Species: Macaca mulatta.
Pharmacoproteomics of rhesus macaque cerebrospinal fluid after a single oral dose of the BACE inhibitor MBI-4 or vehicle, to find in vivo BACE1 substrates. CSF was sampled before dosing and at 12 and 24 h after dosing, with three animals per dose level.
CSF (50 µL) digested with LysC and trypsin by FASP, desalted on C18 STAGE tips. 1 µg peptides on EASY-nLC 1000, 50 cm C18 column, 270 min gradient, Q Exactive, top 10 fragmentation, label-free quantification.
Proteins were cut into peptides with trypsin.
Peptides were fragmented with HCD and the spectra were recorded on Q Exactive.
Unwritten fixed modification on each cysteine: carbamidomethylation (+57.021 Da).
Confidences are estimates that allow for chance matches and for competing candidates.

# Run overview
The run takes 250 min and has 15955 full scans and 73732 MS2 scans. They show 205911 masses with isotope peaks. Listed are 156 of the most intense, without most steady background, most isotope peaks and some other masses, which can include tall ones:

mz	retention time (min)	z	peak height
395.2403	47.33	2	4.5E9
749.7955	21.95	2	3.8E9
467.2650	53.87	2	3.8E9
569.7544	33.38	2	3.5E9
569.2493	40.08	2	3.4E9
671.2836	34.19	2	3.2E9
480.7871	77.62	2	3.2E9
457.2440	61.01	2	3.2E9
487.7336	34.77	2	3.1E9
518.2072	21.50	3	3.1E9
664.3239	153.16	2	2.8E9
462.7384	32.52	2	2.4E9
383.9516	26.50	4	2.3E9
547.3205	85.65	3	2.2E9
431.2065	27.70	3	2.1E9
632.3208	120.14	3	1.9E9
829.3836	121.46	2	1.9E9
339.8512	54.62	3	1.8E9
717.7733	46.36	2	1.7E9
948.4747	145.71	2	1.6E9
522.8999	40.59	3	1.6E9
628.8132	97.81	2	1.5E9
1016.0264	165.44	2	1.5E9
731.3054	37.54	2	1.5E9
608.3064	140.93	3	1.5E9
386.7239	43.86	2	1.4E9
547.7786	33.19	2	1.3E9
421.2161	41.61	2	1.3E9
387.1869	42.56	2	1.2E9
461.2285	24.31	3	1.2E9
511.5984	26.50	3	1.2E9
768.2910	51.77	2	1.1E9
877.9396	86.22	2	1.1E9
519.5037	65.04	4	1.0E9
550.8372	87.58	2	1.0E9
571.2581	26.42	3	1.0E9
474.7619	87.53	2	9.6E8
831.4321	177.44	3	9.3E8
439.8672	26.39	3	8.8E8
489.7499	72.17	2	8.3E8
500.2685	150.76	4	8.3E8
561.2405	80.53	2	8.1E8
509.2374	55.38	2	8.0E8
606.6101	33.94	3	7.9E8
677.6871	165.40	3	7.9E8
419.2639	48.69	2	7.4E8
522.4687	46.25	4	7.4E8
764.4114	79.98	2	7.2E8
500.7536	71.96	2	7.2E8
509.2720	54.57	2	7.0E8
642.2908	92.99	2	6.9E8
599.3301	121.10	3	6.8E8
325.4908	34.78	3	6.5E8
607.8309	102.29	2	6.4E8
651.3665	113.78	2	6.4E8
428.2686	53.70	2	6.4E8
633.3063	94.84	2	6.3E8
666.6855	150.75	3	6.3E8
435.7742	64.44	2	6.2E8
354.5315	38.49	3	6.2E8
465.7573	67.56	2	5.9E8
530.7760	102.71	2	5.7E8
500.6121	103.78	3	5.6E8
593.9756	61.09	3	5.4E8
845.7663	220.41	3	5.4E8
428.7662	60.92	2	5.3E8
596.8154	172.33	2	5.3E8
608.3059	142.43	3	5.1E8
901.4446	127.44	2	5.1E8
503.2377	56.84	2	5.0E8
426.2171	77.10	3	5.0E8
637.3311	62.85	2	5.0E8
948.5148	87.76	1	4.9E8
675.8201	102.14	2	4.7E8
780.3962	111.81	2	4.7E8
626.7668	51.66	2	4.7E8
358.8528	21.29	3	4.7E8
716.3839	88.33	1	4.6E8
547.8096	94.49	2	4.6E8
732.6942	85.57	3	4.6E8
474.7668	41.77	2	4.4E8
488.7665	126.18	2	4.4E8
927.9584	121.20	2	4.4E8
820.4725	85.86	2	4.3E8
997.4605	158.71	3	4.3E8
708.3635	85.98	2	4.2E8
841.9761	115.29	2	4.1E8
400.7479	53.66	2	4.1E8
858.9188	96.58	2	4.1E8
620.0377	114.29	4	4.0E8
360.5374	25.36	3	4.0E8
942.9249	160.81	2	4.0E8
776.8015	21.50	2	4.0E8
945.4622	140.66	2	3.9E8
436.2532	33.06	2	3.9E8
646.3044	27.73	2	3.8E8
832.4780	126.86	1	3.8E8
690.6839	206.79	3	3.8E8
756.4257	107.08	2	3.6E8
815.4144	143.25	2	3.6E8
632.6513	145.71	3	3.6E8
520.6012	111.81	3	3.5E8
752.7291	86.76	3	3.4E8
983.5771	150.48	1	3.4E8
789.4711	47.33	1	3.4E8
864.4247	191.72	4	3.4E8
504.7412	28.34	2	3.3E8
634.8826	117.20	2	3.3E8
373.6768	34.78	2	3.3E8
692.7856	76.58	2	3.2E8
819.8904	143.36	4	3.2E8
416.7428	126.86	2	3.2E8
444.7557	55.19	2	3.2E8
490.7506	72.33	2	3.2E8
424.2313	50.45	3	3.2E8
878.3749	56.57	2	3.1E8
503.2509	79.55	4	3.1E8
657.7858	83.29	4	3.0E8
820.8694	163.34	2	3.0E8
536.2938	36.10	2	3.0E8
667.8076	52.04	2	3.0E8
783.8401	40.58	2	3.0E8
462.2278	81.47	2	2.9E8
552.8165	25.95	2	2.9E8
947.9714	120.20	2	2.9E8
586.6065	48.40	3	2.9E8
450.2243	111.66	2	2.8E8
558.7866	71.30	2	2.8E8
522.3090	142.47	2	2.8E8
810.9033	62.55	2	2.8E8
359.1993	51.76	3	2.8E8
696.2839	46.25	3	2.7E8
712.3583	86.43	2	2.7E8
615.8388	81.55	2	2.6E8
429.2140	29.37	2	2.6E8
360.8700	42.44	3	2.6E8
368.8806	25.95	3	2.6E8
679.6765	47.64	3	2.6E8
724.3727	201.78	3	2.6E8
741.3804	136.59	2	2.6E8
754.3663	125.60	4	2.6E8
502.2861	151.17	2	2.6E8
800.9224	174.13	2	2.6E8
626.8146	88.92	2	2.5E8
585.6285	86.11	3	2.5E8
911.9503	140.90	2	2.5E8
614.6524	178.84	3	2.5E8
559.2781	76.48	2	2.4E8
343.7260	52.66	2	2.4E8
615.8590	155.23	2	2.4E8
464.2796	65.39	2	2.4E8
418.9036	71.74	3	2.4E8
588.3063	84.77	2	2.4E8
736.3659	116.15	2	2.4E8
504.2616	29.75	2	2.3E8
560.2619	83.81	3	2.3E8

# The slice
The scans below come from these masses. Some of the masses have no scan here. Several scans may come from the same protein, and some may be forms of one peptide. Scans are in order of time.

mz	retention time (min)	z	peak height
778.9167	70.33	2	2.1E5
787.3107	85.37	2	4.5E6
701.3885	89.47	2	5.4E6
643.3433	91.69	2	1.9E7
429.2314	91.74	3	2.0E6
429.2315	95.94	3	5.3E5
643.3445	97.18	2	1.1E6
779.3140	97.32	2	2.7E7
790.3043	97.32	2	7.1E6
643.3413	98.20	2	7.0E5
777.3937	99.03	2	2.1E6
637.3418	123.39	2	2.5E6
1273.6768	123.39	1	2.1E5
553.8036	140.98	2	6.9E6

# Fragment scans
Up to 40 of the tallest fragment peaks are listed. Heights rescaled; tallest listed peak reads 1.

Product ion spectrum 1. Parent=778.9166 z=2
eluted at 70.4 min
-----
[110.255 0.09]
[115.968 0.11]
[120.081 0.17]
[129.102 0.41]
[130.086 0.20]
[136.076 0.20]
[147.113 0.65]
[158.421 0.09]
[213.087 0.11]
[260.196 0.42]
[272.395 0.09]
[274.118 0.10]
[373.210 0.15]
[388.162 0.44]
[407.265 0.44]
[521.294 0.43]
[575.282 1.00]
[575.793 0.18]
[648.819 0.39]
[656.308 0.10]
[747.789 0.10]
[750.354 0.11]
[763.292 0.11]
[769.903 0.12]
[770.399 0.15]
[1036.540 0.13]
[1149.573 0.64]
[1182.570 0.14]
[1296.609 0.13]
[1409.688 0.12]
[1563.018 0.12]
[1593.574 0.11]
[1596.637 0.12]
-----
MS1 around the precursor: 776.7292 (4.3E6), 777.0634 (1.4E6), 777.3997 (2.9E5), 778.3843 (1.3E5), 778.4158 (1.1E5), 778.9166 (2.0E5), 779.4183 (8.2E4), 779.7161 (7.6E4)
Peak labels:
y1 +K	147.113
y2 +L	260.196
y3 +F	407.265
b4	521.294
b10	1149.573
b10++	575.282
b11++ +F	648.819
y1-H2O	129.102
y1-NH3	130.086
precursor-NH3++	769.903
imm(F)	120.081
precursor-NH3++ M+1	770.399
ID: NRHLPSETVDFLK via the M+1 peak
ID confidence: 0.85
Source protein: Apolipoprotein D (APOD, F7FST1)

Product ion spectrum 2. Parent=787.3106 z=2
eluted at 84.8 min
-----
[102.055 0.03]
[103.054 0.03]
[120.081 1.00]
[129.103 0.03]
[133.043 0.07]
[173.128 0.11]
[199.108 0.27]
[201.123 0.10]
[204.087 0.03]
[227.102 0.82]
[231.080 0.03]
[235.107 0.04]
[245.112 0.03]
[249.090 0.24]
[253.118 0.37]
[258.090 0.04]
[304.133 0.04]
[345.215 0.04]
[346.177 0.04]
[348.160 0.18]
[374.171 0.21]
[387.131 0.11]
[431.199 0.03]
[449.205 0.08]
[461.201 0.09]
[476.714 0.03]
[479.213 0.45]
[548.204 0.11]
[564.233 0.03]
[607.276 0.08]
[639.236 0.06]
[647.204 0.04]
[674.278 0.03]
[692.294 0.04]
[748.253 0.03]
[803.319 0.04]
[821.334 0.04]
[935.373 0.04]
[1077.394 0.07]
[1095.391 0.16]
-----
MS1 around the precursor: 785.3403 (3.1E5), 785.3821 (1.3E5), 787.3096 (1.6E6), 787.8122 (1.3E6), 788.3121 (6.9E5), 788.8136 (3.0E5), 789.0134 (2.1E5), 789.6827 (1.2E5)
Peak labels:
y2 +FS	253.118
y4 +PE	479.213
y5 +C	639.236
b2 +M(ox)T	249.090
b3 +V	348.160
b4 +T	449.205
b5 +D	564.233
b6 +Q	692.294
b7 +E	821.334
b8 +N	935.373
y2-H2O	235.107
y4-H2O	461.201
b2-H2O	231.080
b4-H2O	431.199
b6-H2O	674.278
b7-H2O	803.319
b9-H2O	1077.394
int(TV-CO)	173.128
int(PE-CO)	199.108
int(TV)	201.123
int(PE)	227.102
int(CP)	258.090
int(PEF)	374.171
int(CPE)	387.131
imm(E)	102.055
imm(F)	120.081
imm(C(cam))	133.043
ID: M(ox)TVTDQENCPEFS
ID confidence: 0.99
Source protein: Apolipoprotein D (APOD, F7FST1)

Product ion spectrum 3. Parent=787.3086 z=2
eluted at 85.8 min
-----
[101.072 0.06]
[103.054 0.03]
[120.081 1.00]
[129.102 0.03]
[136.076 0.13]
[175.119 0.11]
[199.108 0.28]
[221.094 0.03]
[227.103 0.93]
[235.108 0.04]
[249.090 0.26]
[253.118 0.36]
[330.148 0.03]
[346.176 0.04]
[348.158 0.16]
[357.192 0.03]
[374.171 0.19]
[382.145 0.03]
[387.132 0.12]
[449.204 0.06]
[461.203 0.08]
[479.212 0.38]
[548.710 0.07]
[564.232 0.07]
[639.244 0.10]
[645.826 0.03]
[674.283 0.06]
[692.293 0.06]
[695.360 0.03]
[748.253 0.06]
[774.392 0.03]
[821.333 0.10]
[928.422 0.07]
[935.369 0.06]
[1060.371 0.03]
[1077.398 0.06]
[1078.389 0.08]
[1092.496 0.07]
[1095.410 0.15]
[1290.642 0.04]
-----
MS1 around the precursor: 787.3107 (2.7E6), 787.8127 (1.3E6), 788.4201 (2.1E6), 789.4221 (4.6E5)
Same precursor as scan 2. The peaks in common include that scan's b4, b5, b6, b7, b8, y2, y4 and y5.
Peak labels:
y2 +FS	253.118
y4 +PE	479.212
y5 +C	639.244
b2 +M(ox)T	249.090
b3 +V	348.158
b4 +T	449.204
b5 +D	564.232
b6 +Q	692.293
b7 +E	821.333
b8 +N	935.369
b9 +C	1095.410
y2-H2O	235.108
y4-H2O	461.203
b3-H2O	330.148
b6-H2O	674.283
b9-H2O	1077.398
b9-NH3	1078.389
a2	221.094
int(PE-CO)	199.108
int(PE)	227.103
int(PEF)	374.171
int(CPE)	387.132
imm(Q)	101.072
imm(F)	120.081
ID: M(ox)TVTDQENCPEFS
ID confidence: 0.99
Source protein: Apolipoprotein D (APOD, F7FST1)

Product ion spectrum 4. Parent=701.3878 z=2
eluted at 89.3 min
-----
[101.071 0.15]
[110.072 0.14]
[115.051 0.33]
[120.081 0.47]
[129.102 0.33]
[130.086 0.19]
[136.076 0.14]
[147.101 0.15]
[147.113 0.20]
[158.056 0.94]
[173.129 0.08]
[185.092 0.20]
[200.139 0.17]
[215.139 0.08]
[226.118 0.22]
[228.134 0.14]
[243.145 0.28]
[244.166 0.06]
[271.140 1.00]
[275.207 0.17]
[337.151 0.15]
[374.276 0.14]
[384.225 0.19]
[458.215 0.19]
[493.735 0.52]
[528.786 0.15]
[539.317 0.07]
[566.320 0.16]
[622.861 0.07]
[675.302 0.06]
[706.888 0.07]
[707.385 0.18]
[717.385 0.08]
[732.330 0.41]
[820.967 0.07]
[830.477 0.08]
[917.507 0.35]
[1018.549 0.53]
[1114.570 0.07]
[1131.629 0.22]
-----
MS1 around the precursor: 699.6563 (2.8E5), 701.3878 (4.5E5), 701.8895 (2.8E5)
Peak labels:
y1 +K	147.113
y2 +K	275.207
y3 +V	374.276
y7	830.477
y8 +S	917.507
y9 +T	1018.549
y10 +L	1131.629
y10++	566.320
y11++ +I	622.861
b1 +(carb)-N	158.056
b2 +I	271.140
b3 +L	384.225
y1-H2O	129.102
y1-NH3	130.086
a2	243.145
int(NI-CO)	200.139
int(LT)	215.139
int(NI)	228.134
ID: (carb)-NILTSNNIDVKK
ID confidence: 0.90
Source protein: Apolipoprotein D (APOD, F7FST1)

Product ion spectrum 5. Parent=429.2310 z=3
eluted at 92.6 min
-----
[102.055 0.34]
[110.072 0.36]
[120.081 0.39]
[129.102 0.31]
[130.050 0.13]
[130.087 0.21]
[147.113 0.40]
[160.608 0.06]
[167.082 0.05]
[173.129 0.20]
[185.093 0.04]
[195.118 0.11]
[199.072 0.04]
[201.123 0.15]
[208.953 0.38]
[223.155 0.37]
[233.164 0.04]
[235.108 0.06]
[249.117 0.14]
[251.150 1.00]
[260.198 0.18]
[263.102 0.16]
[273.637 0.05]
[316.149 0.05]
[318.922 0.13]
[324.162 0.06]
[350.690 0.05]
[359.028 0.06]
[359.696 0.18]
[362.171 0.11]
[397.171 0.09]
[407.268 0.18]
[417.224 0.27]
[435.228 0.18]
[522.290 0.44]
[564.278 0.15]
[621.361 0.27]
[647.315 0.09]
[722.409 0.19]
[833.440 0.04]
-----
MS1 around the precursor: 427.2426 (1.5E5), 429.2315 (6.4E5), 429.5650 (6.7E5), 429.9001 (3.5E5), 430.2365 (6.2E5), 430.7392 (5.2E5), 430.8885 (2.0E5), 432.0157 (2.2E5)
Peak labels:
y1 +K	147.113
y2 +L	260.198
y3 +F	407.268
y4 +D	522.290
y5 +V	621.361
y6 +T	722.409
b2 +HL	251.150
b5 +PSE	564.278
y1-H2O	129.102
y1-NH3	130.087
y7-H2O	833.440
b4-H2O	417.224
b5-H2O++	273.637
b6-H2O	647.315
b6-H2O++	324.162
a2	223.155
int(PS-H2O)	167.082
int(TV-CO)	173.129
int(PS)	185.093
int(TV)	201.123
int(DF-CO)	235.108
int(DF)	263.102
int(TVD)	316.149
int(VDF)	362.171
imm(E)	102.055
imm(H)	110.072
imm(F)	120.081
ID: HLPSETVDFLK
ID confidence: 0.99
Source protein: Apolipoprotein D (APOD, F7FST1)

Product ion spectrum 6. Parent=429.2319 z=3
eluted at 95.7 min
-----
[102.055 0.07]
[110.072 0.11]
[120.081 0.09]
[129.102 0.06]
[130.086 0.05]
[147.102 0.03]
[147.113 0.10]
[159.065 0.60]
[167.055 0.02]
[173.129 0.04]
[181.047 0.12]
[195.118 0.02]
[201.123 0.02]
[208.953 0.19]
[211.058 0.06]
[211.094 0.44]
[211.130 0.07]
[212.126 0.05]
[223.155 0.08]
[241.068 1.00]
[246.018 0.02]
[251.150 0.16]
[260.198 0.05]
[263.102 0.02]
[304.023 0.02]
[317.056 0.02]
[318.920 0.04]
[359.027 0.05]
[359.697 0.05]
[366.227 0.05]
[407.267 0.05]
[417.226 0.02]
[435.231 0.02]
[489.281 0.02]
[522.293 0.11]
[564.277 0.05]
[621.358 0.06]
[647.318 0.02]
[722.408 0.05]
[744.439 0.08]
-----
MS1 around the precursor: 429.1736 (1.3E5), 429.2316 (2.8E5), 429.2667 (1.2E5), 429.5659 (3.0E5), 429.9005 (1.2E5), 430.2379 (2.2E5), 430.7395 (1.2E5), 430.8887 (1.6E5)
Same precursor as scan 5, but 3 min later. Shared peaks include that scan's b2, b5, y1, y2, y3, y4, y5 and y6.
Peak labels:
y1 +K	147.113
y2 +L	260.198
y3 +F	407.267
y4 +D	522.293
y5 +V	621.358
y6 +T	722.408
b2 +HL	251.150
b4 +PS	435.231
b5 +E	564.277
y1-H2O	129.102
y1-NH3	130.086
b4-H2O	417.226
b6-H2O	647.318
a2	223.155
imm(E)	102.055
imm(H)	110.072
imm(F)	120.081
ID: HLPSETVDFLK
ID confidence: 0.99
Source protein: Apolipoprotein D (APOD, F7FST1)

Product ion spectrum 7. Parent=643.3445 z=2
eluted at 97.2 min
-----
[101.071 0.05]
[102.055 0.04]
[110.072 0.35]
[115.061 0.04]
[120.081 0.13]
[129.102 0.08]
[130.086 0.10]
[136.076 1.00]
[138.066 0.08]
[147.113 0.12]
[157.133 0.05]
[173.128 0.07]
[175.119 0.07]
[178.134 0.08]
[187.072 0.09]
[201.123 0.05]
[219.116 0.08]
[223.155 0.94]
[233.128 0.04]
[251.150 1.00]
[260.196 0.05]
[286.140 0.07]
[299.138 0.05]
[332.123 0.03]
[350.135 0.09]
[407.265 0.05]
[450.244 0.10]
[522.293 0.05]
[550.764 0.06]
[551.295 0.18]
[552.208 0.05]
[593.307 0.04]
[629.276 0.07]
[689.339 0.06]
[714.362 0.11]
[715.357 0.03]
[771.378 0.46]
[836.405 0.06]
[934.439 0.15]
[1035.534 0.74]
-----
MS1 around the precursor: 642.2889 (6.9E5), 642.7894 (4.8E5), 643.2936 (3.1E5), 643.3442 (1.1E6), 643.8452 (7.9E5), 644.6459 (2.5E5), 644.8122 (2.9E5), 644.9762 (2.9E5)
The same neutral mass as scan 6, in a different charge state. Recurring here: scan 6's b2, y1, y2, y3 and y4.
Peak labels:
y1 +K	147.113
y2 +L	260.196
y3 +F	407.265
y4 +D	522.293
y9	1035.534
b2 +HL	251.150
y1-H2O	129.102
y1-NH3	130.086
a2	223.155
int(TV-CO)	173.128
int(TV)	201.123
int(PSETVD)	629.276
imm(E)	102.055
imm(H)	110.072
imm(F)	120.081
ID: HLPSETVDFLK
ID confidence: 0.99
Source protein: Apolipoprotein D (APOD, F7FST1)

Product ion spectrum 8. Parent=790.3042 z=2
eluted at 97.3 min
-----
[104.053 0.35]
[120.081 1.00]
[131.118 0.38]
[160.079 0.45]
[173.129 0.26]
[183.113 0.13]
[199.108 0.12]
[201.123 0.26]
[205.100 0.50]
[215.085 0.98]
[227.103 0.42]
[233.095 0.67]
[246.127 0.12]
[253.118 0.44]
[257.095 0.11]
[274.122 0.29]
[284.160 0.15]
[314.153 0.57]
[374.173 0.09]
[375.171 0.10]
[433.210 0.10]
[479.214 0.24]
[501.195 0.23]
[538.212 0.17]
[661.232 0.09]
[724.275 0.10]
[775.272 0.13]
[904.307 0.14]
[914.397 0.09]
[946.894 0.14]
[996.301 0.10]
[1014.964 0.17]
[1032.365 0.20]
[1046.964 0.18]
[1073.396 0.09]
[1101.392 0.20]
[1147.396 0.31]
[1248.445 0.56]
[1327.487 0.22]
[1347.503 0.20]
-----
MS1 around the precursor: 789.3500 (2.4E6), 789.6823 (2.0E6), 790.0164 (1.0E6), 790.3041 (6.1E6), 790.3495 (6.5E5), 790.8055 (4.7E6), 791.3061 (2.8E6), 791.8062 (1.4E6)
Peak labels:
y2 +FS	253.118
y4 +PE(na)	501.195
y5 +C	661.232
y6 +N	775.272
y7 +E	904.307
y8 +Q	1032.365
y9 +D	1147.396
y10 +T	1248.445
y11 +V	1347.503
b2 +MT	233.095
b4 +VT	433.210
b11	1327.487
b2-H2O	215.085
b3-H2O	314.153
a2	205.100
int(TV-CO)	173.129
int(TV-H2O)	183.113
int(TV)	201.123
imm(M)	104.053
imm(F)	120.081
ID: MTVTDQENCPEFS with a sodium ion in place of a proton (+21.982 Da) (unlocalised)
ID confidence: 0.90
Source protein: Apolipoprotein D (APOD, F7FST1)

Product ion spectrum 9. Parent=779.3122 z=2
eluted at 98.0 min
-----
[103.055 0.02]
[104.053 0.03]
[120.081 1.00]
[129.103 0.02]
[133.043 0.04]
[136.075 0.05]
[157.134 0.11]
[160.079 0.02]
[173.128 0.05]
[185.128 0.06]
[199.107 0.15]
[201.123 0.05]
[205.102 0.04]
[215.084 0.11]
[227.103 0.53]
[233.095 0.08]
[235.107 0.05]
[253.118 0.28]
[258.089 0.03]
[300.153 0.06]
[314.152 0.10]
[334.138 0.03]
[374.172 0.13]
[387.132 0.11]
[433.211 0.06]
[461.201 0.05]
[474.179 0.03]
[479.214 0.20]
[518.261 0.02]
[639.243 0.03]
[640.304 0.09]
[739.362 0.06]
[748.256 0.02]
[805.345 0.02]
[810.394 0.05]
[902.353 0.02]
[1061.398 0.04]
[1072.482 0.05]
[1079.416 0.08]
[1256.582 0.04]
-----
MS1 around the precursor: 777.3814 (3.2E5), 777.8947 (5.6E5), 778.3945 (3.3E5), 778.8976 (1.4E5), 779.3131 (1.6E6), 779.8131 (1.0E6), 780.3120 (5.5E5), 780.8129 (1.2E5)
Compared with scan 3, this peptide measures about 15.99 Da lighter. Shared peaks include scan 3's y2, y4 and y5. Shifted by that mass: scan 3's b2 to 233.095, b4 to 433.211, b7 to 805.345, b9 to 1079.416.
Peak labels:
y2 +FS	253.118
y4 +PE	479.214
y5 +C	639.243
b2 +MT	233.095
b4 +VT	433.211
b7 +DQE	805.345
b9 +NC	1079.416
y2-H2O	235.107
y4-H2O	461.201
b2-H2O	215.084
b3-H2O	314.152
b8-NH3	902.353
b9-H2O	1061.398
a2	205.102
int(TV-CO)	173.128
int(PE-CO)	199.107
int(TV)	201.123
int(PE)	227.103
int(CP)	258.089
int(PEF)	374.172
int(CPE)	387.132
int(TDQE)	474.179
imm(M)	104.053
imm(F)	120.081
imm(C(cam))	133.043
ID: MTVTDQENCPEFS
ID confidence: 0.99
Source protein: Apolipoprotein D (APOD, F7FST1)

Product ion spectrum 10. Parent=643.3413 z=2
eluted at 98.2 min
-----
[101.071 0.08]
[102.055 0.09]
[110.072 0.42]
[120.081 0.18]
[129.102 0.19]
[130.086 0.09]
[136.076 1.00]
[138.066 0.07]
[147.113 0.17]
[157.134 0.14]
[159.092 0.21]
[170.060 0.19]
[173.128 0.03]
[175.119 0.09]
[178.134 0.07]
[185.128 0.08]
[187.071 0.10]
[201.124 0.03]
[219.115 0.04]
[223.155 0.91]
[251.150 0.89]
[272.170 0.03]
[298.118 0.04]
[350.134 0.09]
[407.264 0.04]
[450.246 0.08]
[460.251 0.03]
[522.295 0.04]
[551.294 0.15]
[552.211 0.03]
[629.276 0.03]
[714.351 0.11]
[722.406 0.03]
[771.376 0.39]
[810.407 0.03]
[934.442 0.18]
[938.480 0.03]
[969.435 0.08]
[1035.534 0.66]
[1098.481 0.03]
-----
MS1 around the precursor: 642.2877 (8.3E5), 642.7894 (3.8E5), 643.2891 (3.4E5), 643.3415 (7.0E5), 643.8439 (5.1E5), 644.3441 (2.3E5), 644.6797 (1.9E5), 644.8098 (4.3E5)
Same neutral mass as scan 5, in a different charge state, but 6 min later. Shared peaks include scan 5's b2, y1, y3, y4 and y6.
Peak labels:
y1 +K	147.113
y3 +FL	407.264
y4 +D	522.295
y6 +TV	722.406
y8 +SE	938.480
y9 +P	1035.534
b2 +HL	251.150
y1-H2O	129.102
y1-NH3	130.086
a2	223.155
int(TV-CO)	173.128
int(TV)	201.124
int(PSETVD)	629.276
imm(E)	102.055
imm(H)	110.072
imm(F)	120.081
ID: HLPSETVDFLK
ID confidence: 0.99
Source protein: Apolipoprotein D (APOD, F7FST1)

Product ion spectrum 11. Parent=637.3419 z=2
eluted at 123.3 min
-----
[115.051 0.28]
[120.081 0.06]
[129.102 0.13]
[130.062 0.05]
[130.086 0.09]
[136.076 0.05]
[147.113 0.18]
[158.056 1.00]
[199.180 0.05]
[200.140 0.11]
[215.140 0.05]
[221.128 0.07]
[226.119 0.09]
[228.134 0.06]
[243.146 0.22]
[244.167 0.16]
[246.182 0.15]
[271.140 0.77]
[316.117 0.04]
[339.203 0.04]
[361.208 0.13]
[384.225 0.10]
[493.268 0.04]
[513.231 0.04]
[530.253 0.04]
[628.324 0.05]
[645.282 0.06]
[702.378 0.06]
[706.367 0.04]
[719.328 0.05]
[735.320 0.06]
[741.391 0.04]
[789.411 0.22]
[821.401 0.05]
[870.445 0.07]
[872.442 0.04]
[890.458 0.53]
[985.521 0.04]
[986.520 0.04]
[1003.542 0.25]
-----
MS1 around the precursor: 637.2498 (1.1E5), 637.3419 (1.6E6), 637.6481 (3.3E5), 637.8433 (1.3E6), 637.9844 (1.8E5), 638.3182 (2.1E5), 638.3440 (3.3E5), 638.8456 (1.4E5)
Against scan 4, the neutral mass is about 128.09 Da lighter. Recurring here: that scan's b1, b2, b3 and y1. Moved by the same mass: that scan's y3 to 246.182 (y2 here), y7 to 702.378 (y6 here), y8 to 789.411 (y7 here), y9 to 890.458 (y8 here), y10 to 1003.542 (y9 here).
Peak labels:
y1 +K	147.113
y2 +V	246.182
y3 +D	361.208
y6 +NNI	702.378
y7 +S	789.411
y8 +T	890.458
y9 +L	1003.542
b1 +(carb)-N	158.056
b2 +I	271.140
b3 +L	384.225
y1-H2O	129.102
y1-NH3	130.086
y8-H2O	872.442
y9-NH3	986.520
y9-H2O++	493.268
a1	130.062
a2	243.146
int(NI-CO)	200.140
int(LT)	215.140
int(NI)	228.134
ID: (carb)-NILTSNNIDVK
ID confidence: 0.90
Source protein: Apolipoprotein D (APOD, F7FST1)

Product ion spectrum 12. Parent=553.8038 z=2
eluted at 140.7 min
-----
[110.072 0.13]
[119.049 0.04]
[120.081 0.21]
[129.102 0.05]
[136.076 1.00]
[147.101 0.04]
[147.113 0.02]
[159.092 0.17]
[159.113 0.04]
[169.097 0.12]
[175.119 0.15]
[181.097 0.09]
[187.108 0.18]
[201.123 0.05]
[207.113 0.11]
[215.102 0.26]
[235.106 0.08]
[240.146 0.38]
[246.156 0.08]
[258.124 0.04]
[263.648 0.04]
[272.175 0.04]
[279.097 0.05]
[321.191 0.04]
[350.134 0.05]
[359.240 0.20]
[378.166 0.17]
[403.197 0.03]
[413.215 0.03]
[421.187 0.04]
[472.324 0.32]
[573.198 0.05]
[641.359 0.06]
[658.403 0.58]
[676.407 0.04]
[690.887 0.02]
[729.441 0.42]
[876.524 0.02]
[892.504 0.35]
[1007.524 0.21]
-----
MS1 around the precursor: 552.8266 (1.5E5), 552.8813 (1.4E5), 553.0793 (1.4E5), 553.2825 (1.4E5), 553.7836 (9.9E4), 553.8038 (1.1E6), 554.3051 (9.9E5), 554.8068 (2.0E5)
Peak labels:
y1 +R	175.119
y2 +A	246.156
y3 +L	359.240
y4 +I	472.324
y5 +W	658.403
y6 +A	729.441
y7 +Y	892.504
y8 +D	1007.524
b2 +VD	215.102
b3 +Y	378.166
y5-NH3++	321.191
a2	187.108
int(YA-CO)	207.113
int(YA)	235.106
int(AW)	258.124
int(DY)	279.097
int(DYA)	350.134
int(YAW)	421.187
imm(Y)	136.076
imm(W)	159.092
ID: VDYAWILAR
ID confidence: 0.99
Source protein: Apolipoprotein D (APOD, F7FST1)

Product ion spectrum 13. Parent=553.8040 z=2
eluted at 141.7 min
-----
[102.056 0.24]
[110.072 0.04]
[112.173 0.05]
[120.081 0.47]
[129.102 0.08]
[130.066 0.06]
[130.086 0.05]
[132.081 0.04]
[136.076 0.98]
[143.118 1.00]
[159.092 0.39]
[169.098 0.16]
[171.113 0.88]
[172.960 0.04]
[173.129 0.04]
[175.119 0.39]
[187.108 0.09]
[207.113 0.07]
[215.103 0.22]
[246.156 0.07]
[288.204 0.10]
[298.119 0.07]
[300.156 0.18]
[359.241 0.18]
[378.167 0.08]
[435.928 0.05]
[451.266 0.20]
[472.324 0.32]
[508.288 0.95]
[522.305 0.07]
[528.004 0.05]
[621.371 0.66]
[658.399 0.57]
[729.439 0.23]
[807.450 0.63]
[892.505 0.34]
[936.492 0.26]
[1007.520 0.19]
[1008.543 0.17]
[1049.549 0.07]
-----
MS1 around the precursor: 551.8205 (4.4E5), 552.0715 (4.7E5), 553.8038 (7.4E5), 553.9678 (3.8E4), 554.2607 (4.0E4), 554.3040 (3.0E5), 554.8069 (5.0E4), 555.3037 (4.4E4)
Same precursor as scan 12. Shared peaks include that scan's y1, y2, y3, y4, y5, y6, y7 and y8.
Peak labels:
y1 +R	175.119
y2 +A	246.156
y3 +L	359.241
y4 +I	472.324
y5 +W	658.399
y6 +A	729.439
y7 +Y	892.505
y8 +D	1007.520
b2 +VD	215.103
b3 +Y	378.167
a2	187.108
imm(Y)	136.076
imm(W)	159.092
ID: VDYAWILAR
ID confidence: 0.99
Source protein: Apolipoprotein D (APOD, F7FST1)

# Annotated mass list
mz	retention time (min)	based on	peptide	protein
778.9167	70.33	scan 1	NRHLPSETVDFLK via the M+1 peak	APOD
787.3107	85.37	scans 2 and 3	M(ox)TVTDQENCPEFS	APOD
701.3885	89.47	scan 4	(carb)-NILTSNNIDVKK	APOD
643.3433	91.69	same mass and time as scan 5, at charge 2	HLPSETVDFLK	APOD
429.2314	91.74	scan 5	HLPSETVDFLK	APOD
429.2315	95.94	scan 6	HLPSETVDFLK	APOD
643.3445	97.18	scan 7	HLPSETVDFLK	APOD
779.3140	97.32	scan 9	MTVTDQENCPEFS	APOD
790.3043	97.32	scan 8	MTVTDQENCPEFS, carrying a sodium ion in place of a proton (+21.982 Da) at an undetermined site	APOD
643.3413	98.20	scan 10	HLPSETVDFLK	APOD
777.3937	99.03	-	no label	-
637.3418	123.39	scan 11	(carb)-NILTSNNIDVK	APOD
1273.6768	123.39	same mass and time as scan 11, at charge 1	(carb)-NILTSNNIDVK	APOD
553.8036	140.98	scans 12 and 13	VDYAWILAR	APOD

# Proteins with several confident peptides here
- Scans 1, 2, 3, 4, 5, 6, 7, 8, 9, 10, 11, 12 and 13: 6 peptides of Apolipoprotein D (APOD, F7FST1). These scans cover residues 143-189 of its 189 residues.